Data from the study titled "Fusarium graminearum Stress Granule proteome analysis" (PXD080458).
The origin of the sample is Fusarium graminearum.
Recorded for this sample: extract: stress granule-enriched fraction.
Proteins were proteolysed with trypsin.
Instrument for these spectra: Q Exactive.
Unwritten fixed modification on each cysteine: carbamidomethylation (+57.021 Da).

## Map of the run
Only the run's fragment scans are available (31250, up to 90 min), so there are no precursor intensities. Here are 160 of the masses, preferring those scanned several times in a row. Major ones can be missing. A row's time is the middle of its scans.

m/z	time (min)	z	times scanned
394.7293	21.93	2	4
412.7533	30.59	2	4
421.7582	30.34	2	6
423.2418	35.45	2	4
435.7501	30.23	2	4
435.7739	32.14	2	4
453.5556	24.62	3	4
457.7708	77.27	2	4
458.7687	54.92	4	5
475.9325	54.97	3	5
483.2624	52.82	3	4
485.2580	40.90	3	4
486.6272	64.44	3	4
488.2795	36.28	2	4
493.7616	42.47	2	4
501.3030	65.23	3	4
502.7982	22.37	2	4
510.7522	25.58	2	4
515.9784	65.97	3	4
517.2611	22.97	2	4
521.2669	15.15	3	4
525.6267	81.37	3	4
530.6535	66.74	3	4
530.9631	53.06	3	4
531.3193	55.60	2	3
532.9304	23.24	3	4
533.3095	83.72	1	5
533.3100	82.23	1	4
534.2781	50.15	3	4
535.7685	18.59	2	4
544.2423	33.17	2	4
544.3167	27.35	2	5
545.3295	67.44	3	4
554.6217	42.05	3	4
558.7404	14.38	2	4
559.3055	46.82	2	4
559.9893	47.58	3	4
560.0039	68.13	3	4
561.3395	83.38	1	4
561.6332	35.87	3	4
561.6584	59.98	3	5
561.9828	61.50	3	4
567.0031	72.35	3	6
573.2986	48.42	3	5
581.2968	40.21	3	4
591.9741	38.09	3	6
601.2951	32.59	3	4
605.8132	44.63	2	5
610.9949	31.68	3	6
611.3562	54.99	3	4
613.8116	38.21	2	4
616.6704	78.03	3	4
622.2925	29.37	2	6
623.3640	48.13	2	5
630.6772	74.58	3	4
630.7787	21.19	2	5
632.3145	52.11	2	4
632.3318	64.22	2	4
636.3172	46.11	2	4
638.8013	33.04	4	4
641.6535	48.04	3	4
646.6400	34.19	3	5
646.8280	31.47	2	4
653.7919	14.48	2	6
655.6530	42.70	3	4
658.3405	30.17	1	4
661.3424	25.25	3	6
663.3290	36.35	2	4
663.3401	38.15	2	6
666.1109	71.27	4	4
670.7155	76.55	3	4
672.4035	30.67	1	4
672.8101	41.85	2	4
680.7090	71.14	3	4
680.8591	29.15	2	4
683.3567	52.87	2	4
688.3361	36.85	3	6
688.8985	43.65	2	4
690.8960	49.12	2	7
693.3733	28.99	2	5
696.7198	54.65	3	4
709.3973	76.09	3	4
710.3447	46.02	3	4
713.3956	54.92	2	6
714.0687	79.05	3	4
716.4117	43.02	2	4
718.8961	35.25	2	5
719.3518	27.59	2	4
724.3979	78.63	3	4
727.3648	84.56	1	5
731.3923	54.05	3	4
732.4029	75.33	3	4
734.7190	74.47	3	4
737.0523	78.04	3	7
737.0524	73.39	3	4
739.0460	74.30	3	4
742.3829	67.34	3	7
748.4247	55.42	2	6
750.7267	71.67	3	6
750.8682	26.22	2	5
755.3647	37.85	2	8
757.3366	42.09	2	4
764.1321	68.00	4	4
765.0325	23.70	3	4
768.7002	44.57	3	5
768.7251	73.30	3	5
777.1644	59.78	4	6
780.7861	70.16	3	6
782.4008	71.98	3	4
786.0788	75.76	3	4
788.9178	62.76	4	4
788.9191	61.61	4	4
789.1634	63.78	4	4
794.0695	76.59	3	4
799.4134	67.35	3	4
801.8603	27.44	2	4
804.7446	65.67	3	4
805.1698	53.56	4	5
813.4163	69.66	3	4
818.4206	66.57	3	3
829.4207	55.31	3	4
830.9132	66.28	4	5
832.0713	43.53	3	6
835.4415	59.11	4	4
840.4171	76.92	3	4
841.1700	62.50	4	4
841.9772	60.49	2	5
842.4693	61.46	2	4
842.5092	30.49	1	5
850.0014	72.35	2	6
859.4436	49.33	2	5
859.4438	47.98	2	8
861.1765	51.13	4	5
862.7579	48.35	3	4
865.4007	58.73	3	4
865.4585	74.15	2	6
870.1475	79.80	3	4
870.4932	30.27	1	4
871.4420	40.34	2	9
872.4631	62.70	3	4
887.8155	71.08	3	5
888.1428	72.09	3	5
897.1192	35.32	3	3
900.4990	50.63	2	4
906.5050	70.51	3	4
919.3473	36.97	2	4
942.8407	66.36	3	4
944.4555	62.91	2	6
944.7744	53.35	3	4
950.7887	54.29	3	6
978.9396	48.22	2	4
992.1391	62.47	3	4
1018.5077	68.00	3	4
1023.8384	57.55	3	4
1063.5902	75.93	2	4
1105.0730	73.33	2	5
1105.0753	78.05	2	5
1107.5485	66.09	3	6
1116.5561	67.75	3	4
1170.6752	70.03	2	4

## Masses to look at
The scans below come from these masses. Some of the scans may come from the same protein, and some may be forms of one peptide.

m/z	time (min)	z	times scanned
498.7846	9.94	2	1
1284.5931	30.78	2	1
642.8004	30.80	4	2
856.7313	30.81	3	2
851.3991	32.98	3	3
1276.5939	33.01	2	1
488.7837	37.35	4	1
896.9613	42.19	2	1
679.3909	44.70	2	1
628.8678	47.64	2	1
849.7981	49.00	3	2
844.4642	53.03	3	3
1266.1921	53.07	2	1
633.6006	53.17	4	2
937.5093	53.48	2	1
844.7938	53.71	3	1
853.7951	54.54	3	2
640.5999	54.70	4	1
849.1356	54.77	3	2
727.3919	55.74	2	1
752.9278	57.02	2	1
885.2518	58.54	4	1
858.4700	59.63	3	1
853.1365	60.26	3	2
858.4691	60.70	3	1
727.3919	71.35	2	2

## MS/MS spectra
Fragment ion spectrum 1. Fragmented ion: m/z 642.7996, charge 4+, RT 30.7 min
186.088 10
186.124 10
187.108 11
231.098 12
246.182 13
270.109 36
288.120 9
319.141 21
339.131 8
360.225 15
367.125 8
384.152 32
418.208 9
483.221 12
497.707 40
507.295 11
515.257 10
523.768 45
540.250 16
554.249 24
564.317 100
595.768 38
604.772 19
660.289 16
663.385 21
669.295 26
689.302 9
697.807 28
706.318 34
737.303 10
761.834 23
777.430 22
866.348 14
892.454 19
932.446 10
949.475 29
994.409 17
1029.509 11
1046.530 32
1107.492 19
Fragment matches: y2 +VK at 246.18, y3 +N at 360.23, y4 +F at 507.30, y5 +G at 564.32, y6 +V at 663.39, y7 +N at 777.43, y8 +D at 892.45, y9 +G at 949.48, y10 +P at 1046.53, y10++ at 523.77, b2 +SV at 187.11, b6 at 737.30, b7 +E at 866.35, b8 +Q at 994.41, b8++ at 497.71, b9 +L at 1107.49, b9++ at 554.25, b10++ +T at 604.77, b11++ +E at 669.30, b12++ +G at 697.81, b13++ +Q at 761.83, y9-NH3 at 932.45, y10-NH3 at 1029.51, y10-NH3++ at 515.26, b10-H2O++ at 595.77, b11-H2O++ at 660.29, internal GQ at 186.09, internal TE at 231.10, internal PGD at 270.11, internal TEG at 288.12, internal GFN at 319.14, internal PGDN at 384.15, internal NVGF at 418.21, internal PGDNV at 483.22
Top candidate: SVEM[Oxidation]HHEQLTEGQPGDNVGFNVK 99%
Protein: Elongation factor 1-alpha (TEF1, A0A2H3GTB6, Gibberella zeae)

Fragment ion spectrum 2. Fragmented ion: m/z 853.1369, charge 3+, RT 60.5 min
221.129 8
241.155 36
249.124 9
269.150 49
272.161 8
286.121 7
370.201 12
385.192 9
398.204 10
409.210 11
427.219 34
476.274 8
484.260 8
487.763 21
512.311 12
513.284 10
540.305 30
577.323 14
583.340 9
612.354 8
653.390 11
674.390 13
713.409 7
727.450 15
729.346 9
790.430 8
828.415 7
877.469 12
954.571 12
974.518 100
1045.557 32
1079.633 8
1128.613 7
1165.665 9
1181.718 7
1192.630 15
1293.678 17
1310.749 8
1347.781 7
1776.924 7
Fragment matches: y4 at 476.27, y5 +T at 577.32, y7 +NV at 790.43, y8 +S at 877.47, y9 +P at 974.52, y9++ at 487.76, y10 +A at 1045.56, y11 +F at 1192.63, y12 +T at 1293.68, y17 at 1776.92, b2 +[Delta:H(2)C(2)]-IE at 269.15, b3 +T at 370.20, b4 +G at 427.22, b5 +I at 540.31, b6 +I at 653.39, b11 at 1165.67, b11++ at 583.34, b4-H2O at 409.21, b13-H2O at 1347.78, b13-H2O++ at 674.39, a2 at 241.16, a5 at 512.31, internal TF-CO at 221.13, internal TF at 249.12, internal TGI at 272.16, internal PGM at 286.12, internal PGMV at 385.19, internal PSNV at 398.20, internal PGMVV at 484.26
Top candidate: [Delta:H(2)C(2)]-IETGIIKPGMVVTFAPSNVTTEVK 90%
Protein: Elongation factor 1-alpha (TEF1, A0A2H3GTB6, Gibberella zeae)

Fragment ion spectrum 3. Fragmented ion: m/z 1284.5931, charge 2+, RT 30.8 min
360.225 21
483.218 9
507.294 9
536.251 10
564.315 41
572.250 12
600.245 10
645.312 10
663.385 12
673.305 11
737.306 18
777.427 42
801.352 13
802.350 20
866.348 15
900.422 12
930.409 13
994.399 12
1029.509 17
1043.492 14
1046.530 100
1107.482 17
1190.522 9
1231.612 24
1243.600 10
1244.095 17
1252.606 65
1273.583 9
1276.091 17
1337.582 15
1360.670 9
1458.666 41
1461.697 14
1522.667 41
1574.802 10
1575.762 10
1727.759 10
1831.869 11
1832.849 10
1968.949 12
Same neutral mass as scan 1, in a different charge state and at about the same time. Shared peaks include scan 1's b8, b9, y3, y4, y5, y6, y7 and y10.
Fragment matches: y3 +NVK at 360.23, y4 +F at 507.29, y5 +G at 564.32, y6 +V at 663.39, y7 +N at 777.43, y10 +PGD at 1046.53, y12 +GQ at 1231.61, y14 +TE at 1461.70, y18 at 1968.95, b5 at 600.25, b6 +H at 737.31, b7 +E at 866.35, b8 +Q at 994.40, b9 +L at 1107.48, b11 +TE at 1337.58, b13 +GQ at 1522.67, y10-NH3 at 1029.51, b5-CH4SO at 536.25, b6-CH4SO at 673.31, b7-CH4SO at 802.35, b8-CH4SO at 930.41, b9-CH4SO at 1043.49, b10-H2O at 1190.52, b11-CH4SO at 1273.58, b13-CH4SO at 1458.67, b14-H2O++ at 801.35, b16-CH4SO at 1727.76, a5 at 572.25, parent-NH3++ at 1276.09, internal PGDNV at 483.22
Top candidate: SVEM[Oxidation]HHEQLTEGQPGDNVGFNVK 99%
Protein: Elongation factor 1-alpha (TEF1, A0A2H3GTB6, Gibberella zeae)

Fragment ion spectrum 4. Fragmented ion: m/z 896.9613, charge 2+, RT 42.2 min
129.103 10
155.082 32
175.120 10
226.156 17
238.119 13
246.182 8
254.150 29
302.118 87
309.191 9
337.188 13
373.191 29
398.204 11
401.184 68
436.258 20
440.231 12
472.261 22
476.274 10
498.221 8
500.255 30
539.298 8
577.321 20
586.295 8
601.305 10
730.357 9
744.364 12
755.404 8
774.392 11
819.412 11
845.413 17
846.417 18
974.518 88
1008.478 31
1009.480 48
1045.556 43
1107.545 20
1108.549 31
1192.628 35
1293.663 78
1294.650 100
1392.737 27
Compared with scan 2, the neutral mass is about 764.48 Da lighter. The peaks in common include scan 2's y4, y5, y9, y10, y11 and y12. Moved by the same mass: scan 2's b11 to 401.18 (b4 here).
Fragment matches: y2 +VK at 246.18, y4 +TE at 476.27, y5 +T at 577.32, y9 at 974.52, y10 +A at 1045.56, y11 +F at 1192.63, y12 +T at 1293.66, y13 +V at 1392.74, b2 +PG at 155.08, b3 +M[Oxidation] at 302.12, b4 +V at 401.18, b5 +V at 500.26, b6 +T at 601.31, b8 +FA at 819.41, y1-H2O at 129.10, b3-CH4SO at 238.12, b4-CH4SO at 337.19, b5-CH4SO at 436.26, b7-H2O at 730.36, a4 at 373.19, a5 at 472.26, internal PSNV at 398.20
Top candidate: PGM[Oxidation]VVTFAPSNVTTEVK 90% / P[Oxidation]GMVVTFAPSNVTTEVK 5%
Protein: Elongation factor 1-alpha (TEF1, A0A2H3GTB6, Gibberella zeae)

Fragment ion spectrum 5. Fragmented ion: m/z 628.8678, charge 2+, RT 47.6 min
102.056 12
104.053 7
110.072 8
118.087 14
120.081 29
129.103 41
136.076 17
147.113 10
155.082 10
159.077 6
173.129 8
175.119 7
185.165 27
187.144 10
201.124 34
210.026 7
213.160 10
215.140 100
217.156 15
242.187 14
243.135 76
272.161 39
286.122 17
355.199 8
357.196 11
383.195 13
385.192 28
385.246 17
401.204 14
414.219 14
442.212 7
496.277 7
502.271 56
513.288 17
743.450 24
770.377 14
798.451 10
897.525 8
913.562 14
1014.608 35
Fragment matches: y1 +V at 118.09, y2 +V at 217.16, y5 +PGM at 502.27, y7 +IK at 743.45, y9 +GI at 913.56, y10 +T at 1014.61, b2 +IE at 243.14, b4 +TG at 401.20, b4-H2O at 383.20, b5-H2O at 496.28, a2 at 215.14, internal PG at 155.08, internal TG at 159.08, internal IK at 242.19, internal TGI at 272.16, internal PGM at 286.12, internal PGMV at 385.19, internal TGII at 385.25, internal KPGM at 414.22, imm(E) at 102.06, imm(M) at 104.05
Top candidate: IETGIIKPGMVV 99%
Protein: Elongation factor 1-alpha (TEF1, A0A2H3GTB6, Gibberella zeae)

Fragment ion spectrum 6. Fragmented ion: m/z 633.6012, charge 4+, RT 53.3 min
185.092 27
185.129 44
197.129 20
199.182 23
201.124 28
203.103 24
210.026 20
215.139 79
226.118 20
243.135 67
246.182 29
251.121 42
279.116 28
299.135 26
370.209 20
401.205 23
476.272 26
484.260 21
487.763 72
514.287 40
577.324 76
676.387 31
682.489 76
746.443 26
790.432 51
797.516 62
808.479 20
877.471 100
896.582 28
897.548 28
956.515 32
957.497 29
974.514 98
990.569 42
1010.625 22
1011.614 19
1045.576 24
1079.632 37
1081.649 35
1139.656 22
Relative to scan 2, the neutral mass is about 26.01 Da lighter. The peaks in common include that scan's y4, y5, y7, y8, y9 and y9++. Shifted by that mass: that scan's b2 to 243.14, b4 to 401.21, b5 to 514.29, b11 to 1139.66.
Fragment matches: y2 +VK at 246.18, y4 +TE at 476.27, y5 +T at 577.32, y6 +V at 676.39, y7 +N at 790.43, y8 +S at 877.47, y9 +P at 974.51, y9++ at 487.76, b2 +IE at 243.14, b4 +TG at 401.21, b5 +I at 514.29, b11 at 1139.66, y9-H2O at 956.52, y9-NH3 at 957.50, a2 at 215.14, internal PS at 185.09, internal VT at 201.12, internal TT at 203.10, internal PSN at 299.14, internal PGMVV at 484.26
Top candidate: IETGIIKPGMVVTFAPSNVTTEVK 90%
Protein: Elongation factor 1-alpha (TEF1, A0A2H3GTB6, Gibberella zeae)

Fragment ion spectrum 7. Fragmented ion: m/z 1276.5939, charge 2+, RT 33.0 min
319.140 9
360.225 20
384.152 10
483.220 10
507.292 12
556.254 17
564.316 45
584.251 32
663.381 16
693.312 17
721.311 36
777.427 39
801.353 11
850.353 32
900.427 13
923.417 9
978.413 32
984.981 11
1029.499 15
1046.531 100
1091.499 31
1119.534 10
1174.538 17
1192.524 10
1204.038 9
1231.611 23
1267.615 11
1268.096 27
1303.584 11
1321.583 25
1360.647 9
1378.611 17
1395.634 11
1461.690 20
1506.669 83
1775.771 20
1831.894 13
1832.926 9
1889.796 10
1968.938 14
Relative to scan 1, this peptide measures about 16.00 Da lighter. Shared peaks include that scan's y3, y4, y5, y6, y7 and y10. Shifted by that mass: that scan's b6 to 721.31, b7 to 850.35, b8 to 978.41, b9 to 1091.50.
Fragment matches: y3 +NVK at 360.23, y4 +F at 507.29, y5 +G at 564.32, y6 +V at 663.38, y7 +N at 777.43, y10 +PGD at 1046.53, y12 +GQ at 1231.61, y13 +E at 1360.65, y14 +T at 1461.69, y17 +EQL at 1831.89, y18 +H at 1968.94, y18++ at 984.98, b5 at 584.25, b6 +H at 721.31, b7 +E at 850.35, b8 +Q at 978.41, b9 +L at 1091.50, b11 +TE at 1321.58, b12 +G at 1378.61, b13 +Q at 1506.67, b16 +PGD at 1775.77, y10-NH3 at 1029.50, b10-H2O at 1174.54, b11-H2O at 1303.58, a5 at 556.25, a6 at 693.31, parent-NH3++ at 1268.10, internal GFN at 319.14, internal PGDN at 384.15, internal PGDNV at 483.22
Top candidate: SVEMHHEQLTEGQPGDNVGFNVK 99%
Protein: Elongation factor 1-alpha (TEF1, A0A2H3GTB6, Gibberella zeae)

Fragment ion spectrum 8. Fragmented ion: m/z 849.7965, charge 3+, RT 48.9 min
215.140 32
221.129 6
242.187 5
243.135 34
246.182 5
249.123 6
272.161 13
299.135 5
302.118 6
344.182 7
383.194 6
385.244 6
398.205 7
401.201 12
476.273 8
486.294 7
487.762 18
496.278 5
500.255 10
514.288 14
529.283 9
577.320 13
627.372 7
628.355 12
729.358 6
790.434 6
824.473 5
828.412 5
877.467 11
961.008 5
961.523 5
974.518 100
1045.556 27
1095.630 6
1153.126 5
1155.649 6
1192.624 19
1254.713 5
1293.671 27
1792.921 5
Relative to scan 6, the neutral mass is about 15.99 Da heavier. The peaks in common include that scan's b5, y2, y4, y5, y7, y8, y9 and y9++. Moved by the same mass: that scan's b11 to 1155.65.
Fragment matches: y2 +VK at 246.18, y4 +TE at 476.27, y5 +T at 577.32, y7 +NV at 790.43, y8 +S at 877.47, y9 +P at 974.52, y9++ at 487.76, y10 +A at 1045.56, y11 +F at 1192.62, y12 +T at 1293.67, y17 at 1792.92, y18++ +K at 961.01, y22++ at 1153.13, b2 +IE at 243.14, b3 +T at 344.18, b4 +G at 401.20, b5 +I at 514.29, b6 +I at 627.37, b11 at 1155.65, b12 +V at 1254.71, b4-H2O at 383.19, b5-H2O at 496.28, a2 at 215.14, a5 at 486.29, internal TF-CO at 221.13, internal IK at 242.19, internal TF at 249.12, internal TGI at 272.16, internal PSN at 299.14, internal PGM[Oxidation] at 302.12, internal TGII at 385.24, internal PSNV at 398.21, internal PGM[Oxidation]VV at 500.26
Top candidate: IETGIIKPGM[Oxidation]VVTFAPSNVTTEVK 98%
Protein: Elongation factor 1-alpha (TEF1, A0A2H3GTB6, Gibberella zeae)

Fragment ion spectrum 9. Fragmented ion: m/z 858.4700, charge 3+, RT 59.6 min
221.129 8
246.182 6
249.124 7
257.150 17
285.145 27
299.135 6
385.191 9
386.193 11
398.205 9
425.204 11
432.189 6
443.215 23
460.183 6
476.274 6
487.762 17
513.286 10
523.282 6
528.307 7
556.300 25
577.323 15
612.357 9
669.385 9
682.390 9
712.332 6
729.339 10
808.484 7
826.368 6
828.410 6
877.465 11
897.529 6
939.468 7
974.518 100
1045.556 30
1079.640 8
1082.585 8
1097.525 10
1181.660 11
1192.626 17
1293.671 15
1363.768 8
Relative to scan 6, the neutral mass is about 42.01 Da heavier. The peaks in common include scan 6's y2, y4, y5, y8, y9 and y9++. Moved by the same mass: scan 6's b2 to 285.15, b4 to 443.22, b5 to 556.30, b11 to 1181.66.
Fragment matches: y2 +VK at 246.18, y4 +TE at 476.27, y5 +T at 577.32, y8 +SNV at 877.47, y9 +P at 974.52, y9++ at 487.76, y10 +A at 1045.56, y10++ at 523.28, y11 +F at 1192.63, y12 +T at 1293.67, b2 +[Acetyl]-IE at 285.15, b3 +T at 386.19, b4 +G at 443.22, b5 +I at 556.30, b6 +I at 669.39, b10 at 1082.59, b11 +V at 1181.66, b4-H2O at 425.20, b13-H2O at 1363.77, b13-H2O++ at 682.39, a2 at 257.15, a5 at 528.31, internal TF-CO at 221.13, internal TF at 249.12, internal PSN at 299.14, internal PGMV at 385.19, internal PSNV at 398.21
Top candidate: [Acetyl]-IETGIIKPGMVVTFAPSNVTTEVK 85% / another sequence or form 15%
Protein: Elongation factor 1-alpha (TEF1, A0A2H3GTB6, Gibberella zeae)

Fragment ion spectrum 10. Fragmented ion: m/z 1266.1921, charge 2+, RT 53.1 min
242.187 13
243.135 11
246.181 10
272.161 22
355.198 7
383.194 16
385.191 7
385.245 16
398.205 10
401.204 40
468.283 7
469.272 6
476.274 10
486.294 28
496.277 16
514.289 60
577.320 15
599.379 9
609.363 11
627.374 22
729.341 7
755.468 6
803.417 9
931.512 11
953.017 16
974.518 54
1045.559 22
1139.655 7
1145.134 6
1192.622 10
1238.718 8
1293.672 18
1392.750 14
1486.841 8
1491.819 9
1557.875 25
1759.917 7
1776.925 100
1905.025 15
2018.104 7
The same neutral mass as scan 6, at another charge and at about the same time. Recurring here: that scan's b2, b4, b5, b11, y2, y4, y5 and y9.
Fragment matches: y2 +VK at 246.18, y4 +TE at 476.27, y5 +T at 577.32, y9 at 974.52, y10 +A at 1045.56, y11 +F at 1192.62, y12 +T at 1293.67, y13 +V at 1392.75, y14 +V at 1491.82, y17 +PGM at 1776.93, y18 +K at 1905.03, y18++ at 953.02, y19 +I at 2018.10, y22++ +TGI at 1145.13, b2 +IE at 243.14, b4 +TG at 401.20, b5 +I at 514.29, b6 +I at 627.37, b7 +K at 755.47, b11 at 1139.66, b12 +V at 1238.72, b14 +TF at 1486.84, b15 +A at 1557.88, y15-NH3++ at 803.42, b4-H2O at 383.19, b5-H2O at 496.28, b6-H2O at 609.36, a5 at 486.29, a6 at 599.38, internal IK at 242.19, internal TGI at 272.16, internal PGMV at 385.19, internal TGII at 385.25, internal PSNV at 398.21
Top candidate: IETGIIKPGMVVTFAPSNVTTEVK 99%
Protein: Elongation factor 1-alpha (TEF1, A0A2H3GTB6, Gibberella zeae)

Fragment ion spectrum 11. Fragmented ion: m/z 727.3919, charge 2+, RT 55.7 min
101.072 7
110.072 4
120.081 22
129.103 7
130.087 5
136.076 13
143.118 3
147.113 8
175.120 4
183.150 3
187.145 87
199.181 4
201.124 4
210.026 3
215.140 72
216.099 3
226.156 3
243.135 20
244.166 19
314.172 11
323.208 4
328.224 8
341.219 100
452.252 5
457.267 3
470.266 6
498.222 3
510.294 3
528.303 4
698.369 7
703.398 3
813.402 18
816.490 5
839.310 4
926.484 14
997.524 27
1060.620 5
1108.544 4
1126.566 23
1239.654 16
Fragment matches: y1 +K at 147.11, y2 +P at 244.17, y3 +P at 341.22, y4 +E at 470.27, y6 +S[Formyl]I at 698.37, y7 +D at 813.40, y8 +I at 926.48, y9 +A at 997.52, y10 +E at 1126.57, y11 +L at 1239.65, b2 +TL at 215.14, b3 +L at 328.22, b4 +E at 457.27, b5 +A at 528.30, y1-H2O at 129.10, y1-NH3 at 130.09, y2-H2O at 226.16, y3-H2O at 323.21, y4-H2O at 452.25, b5-H2O at 510.29, a2 at 187.15, internal LE at 243.14, internal LEA at 314.17
Top candidate: TLLEAIDS[Formyl]IEPPK 90%
Protein: Elongation factor 1-alpha (TEF1, A0A2H3GTB6, Gibberella zeae)

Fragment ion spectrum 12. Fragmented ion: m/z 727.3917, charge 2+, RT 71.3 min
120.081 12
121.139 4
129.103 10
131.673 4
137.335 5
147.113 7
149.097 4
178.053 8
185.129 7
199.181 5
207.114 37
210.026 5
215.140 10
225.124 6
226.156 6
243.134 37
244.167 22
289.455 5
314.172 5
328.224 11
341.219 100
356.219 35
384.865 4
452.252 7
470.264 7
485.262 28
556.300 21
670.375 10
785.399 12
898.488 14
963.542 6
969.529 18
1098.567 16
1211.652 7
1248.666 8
Same precursor as scan 11, but 16 min later. A modification may sit on another residue here, which would move the fragments between the two sites. Shared peaks include that scan's y1, y2, y3 and y4.
Fragment matches: y1 +K at 147.11, y2 +P at 244.17, y3 +P at 341.22, y4 +E at 470.26, y6 +SI at 670.38, y7 +D at 785.40, y8 +I at 898.49, y9 +A at 969.53, y10 +E at 1098.57, y11 +L at 1211.65, b2 +[Formyl]-TL at 243.13, b3 +L at 356.22, b4 +E at 485.26, b5 +A at 556.30, y1-H2O at 129.10, y2-H2O at 226.16, y4-H2O at 452.25, b2-H2O at 225.12, a2 at 215.14, a3 at 328.22, internal AI at 185.13, internal LEA at 314.17
Top candidate: [Formyl]-TLLEAIDSIEPPK 60% / T[Formyl]LLEAIDSIEPPK 30%
Protein: Elongation factor 1-alpha (TEF1, A0A2H3GTB6, Gibberella zeae)

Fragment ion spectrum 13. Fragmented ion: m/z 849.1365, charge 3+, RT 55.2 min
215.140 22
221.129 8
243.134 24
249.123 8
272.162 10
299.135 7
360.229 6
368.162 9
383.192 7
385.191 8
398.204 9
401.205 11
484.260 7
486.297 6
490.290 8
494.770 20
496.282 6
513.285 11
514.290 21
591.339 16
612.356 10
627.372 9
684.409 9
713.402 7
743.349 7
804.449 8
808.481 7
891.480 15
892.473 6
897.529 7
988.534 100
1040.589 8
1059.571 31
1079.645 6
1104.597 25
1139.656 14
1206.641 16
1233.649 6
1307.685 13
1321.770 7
Compared with scan 6, the neutral mass is about 14.01 Da heavier. The peaks in common include that scan's b2, b4, b5 and b11. Moved by the same mass: scan 6's y4 to 490.29, y5 to 591.34, y7 to 804.45, y8 to 891.48, y9 to 988.53.
Fragment matches: y4 at 490.29, y5 +T at 591.34, y7 +NV at 804.45, y8 +S at 891.48, y9 +P at 988.53, y9++ at 494.77, y10 +A at 1059.57, y11 +F at 1206.64, y12 +T at 1307.69, b2 +IE at 243.13, b4 +TG at 401.21, b5 +I at 514.29, b6 +I at 627.37, b10 at 1040.59, b11 +V at 1139.66, b4-H2O at 383.19, b5-H2O at 496.28, b13-H2O at 1321.77, a2 at 215.14, a5 at 486.30, internal TF-CO at 221.13, internal TF at 249.12, internal TGI at 272.16, internal PSN at 299.14, internal PGMV at 385.19, internal PSNV at 398.20, internal PGMVV at 484.26
Top candidate: IETGIIKPGMVVTFAPSNVTTE[Methyl]VK 85% / another sequence or form 15%
Protein: Elongation factor 1-alpha (TEF1, A0A2H3GTB6, Gibberella zeae)

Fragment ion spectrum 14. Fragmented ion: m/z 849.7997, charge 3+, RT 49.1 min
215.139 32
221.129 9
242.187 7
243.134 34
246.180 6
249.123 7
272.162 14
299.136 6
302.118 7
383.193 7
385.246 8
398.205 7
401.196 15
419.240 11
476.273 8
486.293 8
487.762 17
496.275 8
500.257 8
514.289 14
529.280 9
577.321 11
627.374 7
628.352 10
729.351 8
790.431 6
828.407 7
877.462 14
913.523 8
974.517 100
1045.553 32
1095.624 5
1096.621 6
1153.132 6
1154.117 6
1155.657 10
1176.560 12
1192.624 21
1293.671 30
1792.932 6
The same precursor as scan 8 and at about the same time. Shared peaks include that scan's y8, y9, y9++, y10, y11, y12, y17 and y22++.
Fragment matches: y2 +VK at 246.18, y4 +TE at 476.27, y5 +T at 577.32, y7 +NV at 790.43, y8 +S at 877.46, y9 +P at 974.52, y9++ at 487.76, y10 +A at 1045.55, y11 +F at 1192.62, y12 +T at 1293.67, y17 at 1792.93, y22++ at 1153.13, b2 +IE at 243.13, b5 +TGI at 514.29, b6 +I at 627.37, b11 at 1155.66, b4-H2O at 383.19, b5-H2O at 496.28, a2 at 215.14, a5 at 486.29, internal TF-CO at 221.13, internal IK at 242.19, internal TF at 249.12, internal TGI at 272.16, internal PSN at 299.14, internal PGM[Oxidation] at 302.12, internal TGII at 385.25, internal PSNV at 398.21, internal PGM[Oxidation]VV at 500.26
Top candidate: IETGIIKPGM[Oxidation]VVTFAPSNVTTEVK 98%
Protein: Elongation factor 1-alpha (TEF1, A0A2H3GTB6, Gibberella zeae)

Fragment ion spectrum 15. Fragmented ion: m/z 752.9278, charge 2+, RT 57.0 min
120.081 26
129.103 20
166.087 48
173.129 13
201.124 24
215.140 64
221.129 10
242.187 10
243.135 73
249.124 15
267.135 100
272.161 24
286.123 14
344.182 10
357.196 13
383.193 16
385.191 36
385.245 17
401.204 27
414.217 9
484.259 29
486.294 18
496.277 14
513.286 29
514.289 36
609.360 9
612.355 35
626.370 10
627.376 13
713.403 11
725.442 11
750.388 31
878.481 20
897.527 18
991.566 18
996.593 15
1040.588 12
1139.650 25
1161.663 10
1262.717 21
Against scan 5, this peptide measures about 248.12 Da heavier. Recurring here: that scan's b2 and b4. Moved by the same mass: scan 5's y5 to 750.39 (y7 here), y7 to 991.57 (y9 here), y9 to 1161.66 (y11 here), y10 to 1262.72 (y12 here).
Fragment matches: y1 +F at 166.09, y2 +T at 267.14, y7 at 750.39, y8 +K at 878.48, y9 +I at 991.57, y11 +GI at 1161.66, y12 +T at 1262.72, b2 +IE at 243.14, b3 +T at 344.18, b4 +G at 401.20, b5 +I at 514.29, b6 +I at 627.38, b10 at 1040.59, b11 +V at 1139.65, y2-H2O at 249.12, b4-H2O at 383.19, b6-H2O at 609.36, a2 at 215.14, a5 at 486.29, internal VT-CO at 173.13, internal VT at 201.12, internal IK at 242.19, internal TGI at 272.16, internal PGM at 286.12, internal PGMV at 385.19, internal TGII at 385.25, internal KPGM at 414.22, internal PGMVV at 484.26, imm(F) at 120.08
Top candidate: IETGIIKPGMVVTF 99%
Protein: Elongation factor 1-alpha (TEF1, A0A2H3GTB6, Gibberella zeae)

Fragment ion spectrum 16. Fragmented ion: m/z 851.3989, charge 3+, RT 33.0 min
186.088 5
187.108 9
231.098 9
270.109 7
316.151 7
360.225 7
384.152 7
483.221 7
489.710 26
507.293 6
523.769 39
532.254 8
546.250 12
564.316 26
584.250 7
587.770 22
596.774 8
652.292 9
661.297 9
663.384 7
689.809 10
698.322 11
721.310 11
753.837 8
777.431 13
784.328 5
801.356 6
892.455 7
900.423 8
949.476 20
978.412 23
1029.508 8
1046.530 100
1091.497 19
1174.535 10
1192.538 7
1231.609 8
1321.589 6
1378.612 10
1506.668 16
The same neutral mass as scan 7, at another charge and at about the same time. Recurring here: that scan's b13, y3, y4, y5, y6, y7, y10 and y12.
Fragment matches: y3 +NVK at 360.23, y4 +F at 507.29, y5 +G at 564.32, y6 +V at 663.38, y7 +N at 777.43, y8 +D at 892.46, y9 +G at 949.48, y10 +P at 1046.53, y10++ at 523.77, y12 +GQ at 1231.61, b2 +SV at 187.11, b3 +E at 316.15, b5 +MH at 584.25, b6 +H at 721.31, b8 +EQ at 978.41, b8++ at 489.71, b9 +L at 1091.50, b9++ at 546.25, b10 +T at 1192.54, b10++ at 596.77, b11 +E at 1321.59, b11++ at 661.30, b12 +G at 1378.61, b12++ at 689.81, b13 +Q at 1506.67, b13++ at 753.84, y10-NH3 at 1029.51, b10-H2O at 1174.54, b10-H2O++ at 587.77, b11-H2O++ at 652.29, internal GQ at 186.09, internal TE at 231.10, internal PGD at 270.11, internal PGDN at 384.15, internal PGDNV at 483.22
Top candidate: SVEMHHEQLTEGQPGDNVGFNVK 99%
Protein: Elongation factor 1-alpha (TEF1, A0A2H3GTB6, Gibberella zeae)

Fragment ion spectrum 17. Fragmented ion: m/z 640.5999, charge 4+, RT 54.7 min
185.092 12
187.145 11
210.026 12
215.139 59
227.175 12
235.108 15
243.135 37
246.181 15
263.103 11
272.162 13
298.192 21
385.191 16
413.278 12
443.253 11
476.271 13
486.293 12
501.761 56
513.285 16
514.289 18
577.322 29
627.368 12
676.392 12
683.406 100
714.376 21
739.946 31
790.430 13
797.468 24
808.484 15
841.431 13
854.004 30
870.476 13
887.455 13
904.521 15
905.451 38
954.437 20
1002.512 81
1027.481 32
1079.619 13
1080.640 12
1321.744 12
Fragment matches: y2 +VK at 246.18, y4 +TE at 476.27, y5 +T at 577.32, y6 +V at 676.39, y7 +N at 790.43, y8 +S[Formyl] at 905.45, y9 +P at 1002.51, y9++ at 501.76, b2 +IE at 243.14, b5 +TGI at 514.29, b6 +I at 627.37, y8-H2O at 887.46, b13-H2O at 1321.74, a2 at 215.14, a5 at 486.29, internal II at 227.18, internal TGI at 272.16, internal PGMV at 385.19
Top candidate: IETGIIKPGMVVTFAPS[Formyl]NVTTEVK 40% / another sequence or form 60%
Protein: Elongation factor 1-alpha (TEF1, A0A2H3GTB6, Gibberella zeae), if the peptide is right

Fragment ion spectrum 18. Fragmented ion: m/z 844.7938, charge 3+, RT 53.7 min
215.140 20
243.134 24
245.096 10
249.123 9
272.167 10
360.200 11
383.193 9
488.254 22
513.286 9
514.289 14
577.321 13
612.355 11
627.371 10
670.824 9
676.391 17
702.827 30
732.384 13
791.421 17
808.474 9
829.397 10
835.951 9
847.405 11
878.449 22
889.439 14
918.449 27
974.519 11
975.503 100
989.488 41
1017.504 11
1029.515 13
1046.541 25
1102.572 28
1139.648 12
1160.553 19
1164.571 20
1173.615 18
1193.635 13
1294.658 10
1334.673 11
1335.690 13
Relative to scan 6, the neutral mass is about 0.98 Da heavier. Shared peaks include scan 6's b2, b5, b11, y5 and y6. Shifted by that mass, divided by the ion's charge: scan 6's y7 to 791.42, y8 to 878.45, y9 to 975.50, y9++ to 488.25.
Fragment matches: y5 at 577.32, y6 +V at 676.39, y7 +N[Deamidated] at 791.42, y8 +S at 878.45, y9 +P at 975.50, y9++ at 488.25, y10 +A at 1046.54, y12 +TF at 1294.66, b2 +IE at 243.13, b5 +TGI at 514.29, b6 +I at 627.37, b11 at 1139.65, b23++ at 1193.64, y10-NH3 at 1029.52, b4-H2O at 383.19, a2 at 215.14, internal TF at 249.12
Top candidate: IETGIIKPGMVVTFAPSN[Deamidated]VTTEVK 98%
Protein: Elongation factor 1-alpha (TEF1, A0A2H3GTB6, Gibberella zeae)

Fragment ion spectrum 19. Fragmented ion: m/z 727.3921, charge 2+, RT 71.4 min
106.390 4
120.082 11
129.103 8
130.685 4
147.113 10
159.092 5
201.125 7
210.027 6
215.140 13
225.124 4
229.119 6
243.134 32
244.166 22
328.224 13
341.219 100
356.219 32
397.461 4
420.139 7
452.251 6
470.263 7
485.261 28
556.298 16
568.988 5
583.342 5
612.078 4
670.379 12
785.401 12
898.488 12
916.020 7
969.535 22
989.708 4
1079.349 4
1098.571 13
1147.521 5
Same precursor as scan 11, but 16 min later. A modification may sit on another residue here, which would move the fragments between the two sites. The peaks in common include that scan's y1, y2, y3 and y4.
Fragment matches: y1 +K at 147.11, y2 +P at 244.17, y3 +P at 341.22, y4 +E at 470.26, y5 +I at 583.34, y6 +S at 670.38, y7 +D at 785.40, y8 +I at 898.49, y9 +A at 969.54, y10 +E at 1098.57, b2 +[Formyl]-TL at 243.13, b3 +L at 356.22, b4 +E at 485.26, b5 +A at 556.30, y1-H2O at 129.10, y4-H2O at 452.25, b2-H2O at 225.12, a2 at 215.14, a3 at 328.22, internal SI at 201.13, internal ID at 229.12
Top candidate: [Formyl]-TLLEAIDSIEPPK 70% / T[Formyl]LLEAIDSIEPPK 20%
Protein: Elongation factor 1-alpha (TEF1, A0A2H3GTB6, Gibberella zeae)

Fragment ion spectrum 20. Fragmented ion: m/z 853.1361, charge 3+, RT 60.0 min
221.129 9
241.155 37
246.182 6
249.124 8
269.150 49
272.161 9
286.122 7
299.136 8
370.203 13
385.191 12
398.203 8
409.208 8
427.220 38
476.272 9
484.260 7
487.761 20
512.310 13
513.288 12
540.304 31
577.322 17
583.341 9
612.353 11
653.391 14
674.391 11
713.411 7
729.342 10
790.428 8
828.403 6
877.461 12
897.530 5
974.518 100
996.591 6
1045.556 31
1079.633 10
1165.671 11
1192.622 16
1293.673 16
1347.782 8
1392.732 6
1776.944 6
Same precursor as scan 2. The peaks in common include scan 2's y7, y8, y9, y9++, y10, y11, y12 and y17.
Fragment matches: y2 +VK at 246.18, y4 +TE at 476.27, y5 +T at 577.32, y7 +NV at 790.43, y8 +S at 877.46, y9 +P at 974.52, y9++ at 487.76, y10 +A at 1045.56, y11 +F at 1192.62, y12 +T at 1293.67, y13 +V at 1392.73, y17 at 1776.94, b2 +[Delta:H(2)C(2)]-IE at 269.15, b3 +T at 370.20, b4 +G at 427.22, b5 +I at 540.30, b6 +I at 653.39, b11 at 1165.67, b11++ at 583.34, b4-H2O at 409.21, b13-H2O at 1347.78, b13-H2O++ at 674.39, a2 at 241.16, a5 at 512.31, internal TF-CO at 221.13, internal TF at 249.12, internal TGI at 272.16, internal PGM at 286.12, internal PSN at 299.14, internal PGMV at 385.19, internal PSNV at 398.20, internal PGMVV at 484.26
Top candidate: [Delta:H(2)C(2)]-IETGIIKPGMVVTFAPSNVTTEVK 90%
Protein: Elongation factor 1-alpha (TEF1, A0A2H3GTB6, Gibberella zeae)

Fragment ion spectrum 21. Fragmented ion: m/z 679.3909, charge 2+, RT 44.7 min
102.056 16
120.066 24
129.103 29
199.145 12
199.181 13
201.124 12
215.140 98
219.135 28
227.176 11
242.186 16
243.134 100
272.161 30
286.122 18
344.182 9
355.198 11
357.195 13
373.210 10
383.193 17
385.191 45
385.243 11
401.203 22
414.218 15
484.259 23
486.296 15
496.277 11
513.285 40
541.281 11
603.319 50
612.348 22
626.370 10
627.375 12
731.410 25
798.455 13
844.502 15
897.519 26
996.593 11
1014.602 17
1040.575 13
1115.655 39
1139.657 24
Against scan 5, this peptide measures about 101.05 Da heavier. Recurring here: that scan's b2 and b4. Shifted by that mass: that scan's y1 to 219.14 (y2 here), y5 to 603.32 (y6 here), y7 to 844.50 (y8 here), y9 to 1014.60 (y10 here), y10 to 1115.66 (y11 here).
Fragment matches: y1 +T at 120.07, y2 +V at 219.14, y6 at 603.32, y7 +K at 731.41, y8 +I at 844.50, y10 +GI at 1014.60, y11 +T at 1115.66, b2 +IE at 243.13, b3 +T at 344.18, b4 +G at 401.20, b6 +II at 627.38, b10 at 1040.58, b11 +V at 1139.66, y1-H2O at 102.06, y2-H2O at 201.12, y10-H2O at 996.59, b4-H2O at 383.19, b5-H2O at 496.28, a2 at 215.14, a4 at 373.21, internal VV at 199.15, internal II-CO at 199.18, internal II at 227.18, internal IK at 242.19, internal TGI at 272.16, internal PGM at 286.12, internal PGMV at 385.19, internal TGII at 385.24, internal KPGM at 414.22, internal PGMVV at 484.26
Top candidate: IETGIIKPGMVVT 99%
Protein: Elongation factor 1-alpha (TEF1, A0A2H3GTB6, Gibberella zeae)

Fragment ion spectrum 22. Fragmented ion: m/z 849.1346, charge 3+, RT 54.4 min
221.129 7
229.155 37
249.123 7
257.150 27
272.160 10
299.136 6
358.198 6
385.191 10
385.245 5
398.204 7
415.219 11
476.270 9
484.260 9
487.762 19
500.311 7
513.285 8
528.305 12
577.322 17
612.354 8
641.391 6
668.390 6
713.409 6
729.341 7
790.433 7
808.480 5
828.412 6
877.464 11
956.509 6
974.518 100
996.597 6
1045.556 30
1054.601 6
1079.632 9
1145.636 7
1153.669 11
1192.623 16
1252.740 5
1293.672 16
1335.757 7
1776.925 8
Against scan 6, this peptide measures about 14.01 Da heavier. The peaks in common include scan 6's y4, y5, y7, y8, y9 and y9++. Shifted by that mass: scan 6's b4 to 415.22, b5 to 528.31, b11 to 1153.67.
Fragment matches: y4 at 476.27, y5 +T at 577.32, y7 +NV at 790.43, y8 +S at 877.46, y9 +P at 974.52, y9++ at 487.76, y10 +A at 1045.56, y11 +F at 1192.62, y12 +T at 1293.67, y17 at 1776.93, b2 +IE[Methyl] at 257.15, b3 +T at 358.20, b4 +G at 415.22, b5 +I at 528.31, b6 +I at 641.39, b7++ +K at 385.25, b10 +PGM at 1054.60, b11 +V at 1153.67, b12 +V at 1252.74, y9-H2O at 956.51, b13-H2O++ at 668.39, a2 at 229.16, a5 at 500.31, internal TF-CO at 221.13, internal TF at 249.12, internal TGI at 272.16, internal PSN at 299.14, internal PGMV at 385.19, internal PSNV at 398.20, internal PGMVV at 484.26
Top candidate: IE[Methyl]TGIIKPGMVVTFAPSNVTTEVK 90%
Protein: Elongation factor 1-alpha (TEF1, A0A2H3GTB6, Gibberella zeae)

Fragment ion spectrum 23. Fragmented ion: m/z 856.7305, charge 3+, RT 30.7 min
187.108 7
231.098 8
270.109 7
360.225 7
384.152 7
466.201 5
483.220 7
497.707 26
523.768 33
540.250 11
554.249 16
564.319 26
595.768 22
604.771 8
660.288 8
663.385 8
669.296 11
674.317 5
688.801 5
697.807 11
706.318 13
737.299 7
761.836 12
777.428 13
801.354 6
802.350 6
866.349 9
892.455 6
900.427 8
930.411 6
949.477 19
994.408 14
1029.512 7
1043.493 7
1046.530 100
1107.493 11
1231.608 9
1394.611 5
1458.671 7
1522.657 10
Same neutral mass as scan 1, at another charge and at about the same time. Recurring here: that scan's y3, y5, y6, y7, y8, y9, y10 and y10++.
Fragment matches: y3 +NVK at 360.23, y5 +GF at 564.32, y6 +V at 663.39, y7 +N at 777.43, y8 +D at 892.46, y9 +G at 949.48, y10 +P at 1046.53, y10++ at 523.77, y12 +GQ at 1231.61, b2 +SV at 187.11, b6 at 737.30, b7 +E at 866.35, b8 +Q at 994.41, b8++ at 497.71, b9 +L at 1107.49, b9++ at 554.25, b10++ +T at 604.77, b11++ +E at 669.30, b12 +G at 1394.61, b12++ at 697.81, b13 +Q at 1522.66, b13++ at 761.84, y10-NH3 at 1029.51, b7-CH4SO at 802.35, b8-CH4SO at 930.41, b9-CH4SO at 1043.49, b10-H2O++ at 595.77, b11-H2O++ at 660.29, b12-H2O++ at 688.80, b13-CH4SO at 1458.67, b14-H2O++ at 801.35, internal TE at 231.10, internal PGD at 270.11, internal PGDN at 384.15, internal PGDNV at 483.22
Top candidate: SVEM[Oxidation]HHEQLTEGQPGDNVGFNVK 99%
Protein: Elongation factor 1-alpha (TEF1, A0A2H3GTB6, Gibberella zeae)

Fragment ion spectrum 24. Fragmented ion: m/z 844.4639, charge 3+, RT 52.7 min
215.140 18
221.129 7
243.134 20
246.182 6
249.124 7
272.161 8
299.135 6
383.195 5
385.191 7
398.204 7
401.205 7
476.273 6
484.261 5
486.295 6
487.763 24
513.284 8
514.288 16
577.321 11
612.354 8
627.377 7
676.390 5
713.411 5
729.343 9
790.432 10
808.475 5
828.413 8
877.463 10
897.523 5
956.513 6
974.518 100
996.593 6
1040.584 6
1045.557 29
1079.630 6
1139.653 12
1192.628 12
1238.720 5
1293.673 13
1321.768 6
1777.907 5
Same neutral mass as scan 10, at another charge and at about the same time. Recurring here: that scan's b12, y2, y4, y5, y9, y10, y11 and y12.
Fragment matches: y2 +VK at 246.18, y4 +TE at 476.27, y5 +T at 577.32, y6 +V at 676.39, y7 +N at 790.43, y8 +S at 877.46, y9 +P at 974.52, y9++ at 487.76, y10 +A at 1045.56, y11 +F at 1192.63, y12 +T at 1293.67, b2 +IE at 243.13, b4 +TG at 401.21, b5 +I at 514.29, b6 +I at 627.38, b10 at 1040.58, b11 +V at 1139.65, b12 +V at 1238.72, y9-H2O at 956.51, b4-H2O at 383.20, b13-H2O at 1321.77, a2 at 215.14, a5 at 486.30, internal TF-CO at 221.13, internal TF at 249.12, internal TGI at 272.16, internal PSN at 299.14, internal PGMV at 385.19, internal PSNV at 398.20, internal PGMVV at 484.26
Top candidate: IETGIIKPGMVVTFAPSNVTTEVK 99%
Protein: Elongation factor 1-alpha (TEF1, A0A2H3GTB6, Gibberella zeae)

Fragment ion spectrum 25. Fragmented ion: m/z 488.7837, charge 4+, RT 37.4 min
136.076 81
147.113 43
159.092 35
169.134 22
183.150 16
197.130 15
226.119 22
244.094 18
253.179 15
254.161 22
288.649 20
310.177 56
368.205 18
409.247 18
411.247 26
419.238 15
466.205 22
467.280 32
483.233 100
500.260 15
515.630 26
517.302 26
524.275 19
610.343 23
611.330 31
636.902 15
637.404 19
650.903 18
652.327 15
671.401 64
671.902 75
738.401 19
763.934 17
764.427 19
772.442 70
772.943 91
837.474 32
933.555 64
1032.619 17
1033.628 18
Fragment matches: y1 +K at 147.11, y2 +Y at 310.18, y3 +V at 409.25, y4 +D at 524.28, y5 +Q at 652.33, y11++ at 671.40, b2 +RP at 254.16, b3 +N at 368.21, b4 +D at 483.23, b5 +K at 611.33, b11++ at 650.90, b13++ +QD at 772.44, b4-NH3 at 466.21, b13-NH3++ at 763.93, internal QD at 244.09, imm(Y) at 136.08, y11++ isotope at 671.90, b13++ isotope at 772.94
Top candidate: RPNDKPLRLPLQDVYK 99%
Protein: Elongation factor 1-alpha (TEF1, A0A2H3GTB6, Gibberella zeae)

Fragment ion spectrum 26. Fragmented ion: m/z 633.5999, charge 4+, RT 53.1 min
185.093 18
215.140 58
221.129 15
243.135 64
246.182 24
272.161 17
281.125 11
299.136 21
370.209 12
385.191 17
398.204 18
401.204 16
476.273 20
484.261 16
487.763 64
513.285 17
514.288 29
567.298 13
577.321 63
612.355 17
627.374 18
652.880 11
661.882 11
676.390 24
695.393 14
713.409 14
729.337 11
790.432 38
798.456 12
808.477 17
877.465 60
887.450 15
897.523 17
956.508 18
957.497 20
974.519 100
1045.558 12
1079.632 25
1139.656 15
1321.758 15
Same neutral mass as scan 24, in a different charge state and at about the same time. Shared peaks include that scan's y4, y5, y6, y7, y8, y9, y9++ and y10.
Fragment matches: y2 +VK at 246.18, y4 +TE at 476.27, y5 +T at 577.32, y6 +V at 676.39, y7 +N at 790.43, y8 +S at 877.47, y9 +P at 974.52, y9++ at 487.76, y10 +A at 1045.56, b2 +IE at 243.14, b4 +TG at 401.20, b5 +I at 514.29, b6 +I at 627.37, b11 at 1139.66, y9-H2O at 956.51, y9-NH3 at 957.50, b13-H2O at 1321.76, b13-NH3++ at 661.88, a2 at 215.14, internal PS at 185.09, internal TGI at 272.16, internal PSN-H2O at 281.13, internal PSN at 299.14, internal PGMV at 385.19, internal PSNV at 398.20, internal PGMVV at 484.26
Top candidate: IETGIIKPGMVVTFAPSNVTTEVK 99%
Protein: Elongation factor 1-alpha (TEF1, A0A2H3GTB6, Gibberella zeae)

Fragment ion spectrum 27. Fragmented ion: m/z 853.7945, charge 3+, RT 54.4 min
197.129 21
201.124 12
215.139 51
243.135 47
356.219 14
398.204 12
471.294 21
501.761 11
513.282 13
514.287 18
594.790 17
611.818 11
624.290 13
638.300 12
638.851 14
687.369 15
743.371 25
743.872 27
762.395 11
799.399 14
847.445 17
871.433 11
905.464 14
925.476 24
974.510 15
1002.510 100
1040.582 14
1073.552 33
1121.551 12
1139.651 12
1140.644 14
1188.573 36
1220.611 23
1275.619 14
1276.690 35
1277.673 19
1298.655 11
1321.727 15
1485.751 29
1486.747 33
Fragment matches: y8 at 905.46, y9 +P at 1002.51, y9++ at 501.76, y10 +A at 1073.55, y11 +F at 1220.61, b2 +IE at 243.14, b5 +TGI at 514.29, b10 at 1040.58, b11 +V at 1139.65, a2 at 215.14
Top candidate: IETGIIKPGMVVTFAPS[Formyl]NVTTEVK 25% / IETGIIKPGMVVTFAPSNVT[Formyl]TEVK 5% / IETGIIKPGMVVTFAPSNVTT[Formyl]EVK 5% / another sequence or form 65%
Protein: Elongation factor 1-alpha (TEF1, A0A2H3GTB6, Gibberella zeae), if the peptide is right

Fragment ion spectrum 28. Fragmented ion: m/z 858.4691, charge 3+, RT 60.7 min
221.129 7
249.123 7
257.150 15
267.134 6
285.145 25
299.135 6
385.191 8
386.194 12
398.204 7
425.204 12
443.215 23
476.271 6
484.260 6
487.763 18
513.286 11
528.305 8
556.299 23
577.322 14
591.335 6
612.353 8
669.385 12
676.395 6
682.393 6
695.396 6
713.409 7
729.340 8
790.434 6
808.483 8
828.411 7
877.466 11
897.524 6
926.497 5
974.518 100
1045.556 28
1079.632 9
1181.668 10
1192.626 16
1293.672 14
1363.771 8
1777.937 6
Same precursor as scan 9. The peaks in common include that scan's y4, y5, y8, y9, y9++, y10, y11 and y12.
Fragment matches: y4 at 476.27, y5 +T at 577.32, y6 +V at 676.40, y7 +N at 790.43, y8 +S at 877.47, y9 +P at 974.52, y9++ at 487.76, y10 +A at 1045.56, y11 +F at 1192.63, y12 +T at 1293.67, b2 +[Acetyl]-IE at 285.15, b3 +T at 386.19, b4 +G at 443.22, b5 +I at 556.30, b6 +I at 669.39, b11 at 1181.67, b11++ at 591.34, b2-H2O at 267.13, b4-H2O at 425.20, b13-H2O at 1363.77, b13-H2O++ at 682.39, a2 at 257.15, a5 at 528.31, internal TF-CO at 221.13, internal TF at 249.12, internal PSN at 299.14, internal PGMV at 385.19, internal PSNV at 398.20, internal PGMVV at 484.26
Top candidate: [Acetyl]-IETGIIKPGMVVTFAPSNVTTEVK 85% / another sequence or form 15%
Protein: Elongation factor 1-alpha (TEF1, A0A2H3GTB6, Gibberella zeae)

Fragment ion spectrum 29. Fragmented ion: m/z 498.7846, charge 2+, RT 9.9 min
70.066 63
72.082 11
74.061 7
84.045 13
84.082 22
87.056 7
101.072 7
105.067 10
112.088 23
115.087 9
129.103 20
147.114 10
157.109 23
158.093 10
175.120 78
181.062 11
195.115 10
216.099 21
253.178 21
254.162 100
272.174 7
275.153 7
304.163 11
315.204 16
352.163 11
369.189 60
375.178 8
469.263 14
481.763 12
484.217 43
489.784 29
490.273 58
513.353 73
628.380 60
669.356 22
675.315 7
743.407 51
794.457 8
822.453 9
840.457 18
Fragment matches: y1 +R at 175.12, y4 +KPL at 513.35, y5 +D at 628.38, y6 +N[Deamidated] at 743.41, y7 +P at 840.46, b2 +RP at 254.16, b3 +N[Deamidated] at 369.19, b4 +D at 484.22, b7 +KPL at 822.45, y1-H2O at 157.11, y1-NH3 at 158.09, b3-NH3 at 352.16, a7 at 794.46, parent-H2O++ at 489.78, parent-NH3++ at 490.27, imm(P) at 70.07, imm(K-NH3) at 84.08, imm(R-NH3) at 112.09
Top candidate: RPN[Deamidated]DKPLR 98%
Protein: Elongation factor 1-alpha (TEF1, A0A2H3GTB6, Gibberella zeae)

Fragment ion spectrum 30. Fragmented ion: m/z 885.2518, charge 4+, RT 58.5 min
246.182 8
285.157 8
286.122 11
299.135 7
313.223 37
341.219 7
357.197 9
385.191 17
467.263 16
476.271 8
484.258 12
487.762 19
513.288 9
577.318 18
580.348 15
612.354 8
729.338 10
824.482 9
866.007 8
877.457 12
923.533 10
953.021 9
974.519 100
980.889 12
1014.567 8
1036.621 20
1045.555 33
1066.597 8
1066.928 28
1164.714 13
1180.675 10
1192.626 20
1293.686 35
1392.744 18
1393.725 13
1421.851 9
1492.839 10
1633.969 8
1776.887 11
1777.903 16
Against scan 6, the neutral mass is about 1006.60 Da heavier. Recurring here: that scan's y2, y4, y5, y8, y9 and y9++.
Fragment matches: y2 +VK at 246.18, y4 +TE at 476.27, y5 +T at 577.32, y8 +SNV at 877.46, y9 +P at 974.52, y9++ at 487.76, y10 +A at 1045.56, y11 +F at 1192.63, y12 +T at 1293.69, y13 +V at 1392.74, y18++ at 953.02, y28+++ at 980.89, y31+++ +GTV at 1066.60, b4 at 341.22, b17 at 1633.97, b7-H2O at 580.35, a4 at 313.22, internal GGIG at 285.16, internal PGM at 286.12, internal PSN at 299.14, internal PGMV at 385.19, internal PGMVV at 484.26, y31+++ isotope at 1066.93
Top candidate: IGGIGTVPVGRIETGIIKPGMVVTFAPSNVTTEVK 90%
Protein: Elongation factor 1-alpha (TEF1, A0A2H3GTB6, Gibberella zeae)

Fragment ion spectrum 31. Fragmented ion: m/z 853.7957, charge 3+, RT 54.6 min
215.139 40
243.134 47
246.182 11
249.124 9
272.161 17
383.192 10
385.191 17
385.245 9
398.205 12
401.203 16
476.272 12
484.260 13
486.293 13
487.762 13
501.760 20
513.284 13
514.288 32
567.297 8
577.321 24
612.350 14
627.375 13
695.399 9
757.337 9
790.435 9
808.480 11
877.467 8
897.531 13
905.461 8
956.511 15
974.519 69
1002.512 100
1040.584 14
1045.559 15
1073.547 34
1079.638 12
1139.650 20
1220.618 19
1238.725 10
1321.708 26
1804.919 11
Relative to scan 6, the neutral mass is about 27.99 Da heavier. Recurring here: scan 6's b2, b4, b5, b11, y2, y4, y5 and y7. Shifted by that mass, divided by the ion's charge: scan 6's y8 to 905.46, y9 to 1002.51, y9++ to 501.76.
Fragment matches: y2 +VK at 246.18, y4 +TE at 476.27, y5 +T at 577.32, y7 +NV at 790.44, y8 +S[Formyl] at 905.46, y9 +P at 1002.51, y9++ at 501.76, y10 +A at 1073.55, y11 +F at 1220.62, y17 at 1804.92, b2 +IE at 243.13, b4 +TG at 401.20, b5 +I at 514.29, b6 +I at 627.38, b10 at 1040.58, b11 +V at 1139.65, b12 +V at 1238.73, b4-H2O at 383.19, a2 at 215.14, a5 at 486.29, internal TF at 249.12, internal TGI at 272.16, internal PGMV at 385.19, internal TGII at 385.25, internal PGMVV at 484.26
Top candidate: IETGIIKPGMVVTFAPS[Formyl]NVTTEVK 70% / another sequence or form 30%
Protein: Elongation factor 1-alpha (TEF1, A0A2H3GTB6, Gibberella zeae), if the peptide is right

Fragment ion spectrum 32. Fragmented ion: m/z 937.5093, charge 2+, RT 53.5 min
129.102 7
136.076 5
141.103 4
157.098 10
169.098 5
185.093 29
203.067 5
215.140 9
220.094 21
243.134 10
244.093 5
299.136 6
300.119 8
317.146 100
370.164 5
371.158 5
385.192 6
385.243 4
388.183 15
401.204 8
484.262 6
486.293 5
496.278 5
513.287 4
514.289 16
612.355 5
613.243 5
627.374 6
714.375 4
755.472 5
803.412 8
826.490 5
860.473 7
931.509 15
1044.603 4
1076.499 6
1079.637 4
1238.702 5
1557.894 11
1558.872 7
Relative to scan 15, the neutral mass is about 369.16 Da heavier. Recurring here: that scan's b2, b4, b5 and b6.
Fragment matches: y2 +SN at 220.09, y3 +P at 317.15, y4 +A at 388.18, b2 +IE at 243.13, b4 +TG at 401.20, b5 +I at 514.29, b6 +I at 627.37, b7 +K at 755.47, y2-NH3 at 203.07, y3-H2O at 299.14, y3-NH3 at 300.12, y4-NH3 at 371.16, b5-H2O at 496.28, a2 at 215.14, a5 at 486.29, internal AP-CO at 141.10, internal PS-CO at 157.10, internal AP at 169.10, internal PS at 185.09, internal PGMV at 385.19, internal TGII at 385.24, internal PGMVV at 484.26
Top candidate: IETGIIKPGMVVTFAPSN 99%
Protein: Elongation factor 1-alpha (TEF1, A0A2H3GTB6, Gibberella zeae)

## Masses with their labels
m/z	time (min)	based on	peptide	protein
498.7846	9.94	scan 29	RPN[Deamidated]DKPLR	TEF1
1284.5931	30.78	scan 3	SVEM[Oxidation]HHEQLTEGQPGDNVGFNVK	TEF1
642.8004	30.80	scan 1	SVEM[Oxidation]HHEQLTEGQPGDNVGFNVK	TEF1
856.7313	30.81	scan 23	SVEM[Oxidation]HHEQLTEGQPGDNVGFNVK	TEF1
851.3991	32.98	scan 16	SVEMHHEQLTEGQPGDNVGFNVK	TEF1
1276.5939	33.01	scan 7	SVEMHHEQLTEGQPGDNVGFNVK	TEF1
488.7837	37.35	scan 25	RPNDKPLRLPLQDVYK	TEF1
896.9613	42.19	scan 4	PGM[Oxidation]VVTFAPSNVTTEVK (site uncertain)	TEF1
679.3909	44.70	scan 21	IETGIIKPGMVVT	TEF1
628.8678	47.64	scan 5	IETGIIKPGMVV	TEF1
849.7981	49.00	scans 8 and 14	IETGIIKPGM[Oxidation]VVTFAPSNVTTEVK	TEF1
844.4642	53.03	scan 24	IETGIIKPGMVVTFAPSNVTTEVK	TEF1
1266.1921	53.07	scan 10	IETGIIKPGMVVTFAPSNVTTEVK	TEF1
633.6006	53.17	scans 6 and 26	IETGIIKPGMVVTFAPSNVTTEVK	TEF1
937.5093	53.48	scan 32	IETGIIKPGMVVTFAPSN	TEF1
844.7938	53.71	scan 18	IETGIIKPGMVVTFAPSN[Deamidated]VTTEVK	TEF1
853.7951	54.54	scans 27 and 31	IETGIIKPGMVVTFAPS[Formyl]NVTTEVK (uncertain)	TEF1, if the peptide is right
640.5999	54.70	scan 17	IETGIIKPGMVVTFAPS[Formyl]NVTTEVK (only a guess)	TEF1, if the peptide is right
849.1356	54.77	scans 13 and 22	IE[Methyl]TGIIKPGMVVTFAPSNVTTEVK	TEF1
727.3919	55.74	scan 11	TLLEAIDS[Formyl]IEPPK	TEF1
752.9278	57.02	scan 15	IETGIIKPGMVVTF	TEF1
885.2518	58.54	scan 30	IGGIGTVPVGRIETGIIKPGMVVTFAPSNVTTEVK	TEF1
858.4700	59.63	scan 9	[Acetyl]-IETGIIKPGMVVTFAPSNVTTEVK	TEF1
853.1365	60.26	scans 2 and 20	[Delta:H(2)C(2)]-IETGIIKPGMVVTFAPSNVTTEVK	TEF1
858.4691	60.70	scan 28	[Acetyl]-IETGIIKPGMVVTFAPSNVTTEVK	TEF1
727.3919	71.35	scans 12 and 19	[Formyl]-TLLEAIDSIEPPK (site uncertain)	TEF1

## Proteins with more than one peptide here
- Scans 1, 2, 3, 4, 5, 6, 7, 8, 9, 10, 11, 12, 13, 14, 15, 16, 18, 19, 20, 21, 22, 23, 24, 25, 26, 28, 29, 30 and 32: 11 peptides of Elongation factor 1-alpha (TEF1, A0A2H3GTB6, Gibberella zeae). These scans cover residues 226-312 of its 460 residues. Scans 17, 27 and 31 may belong here too.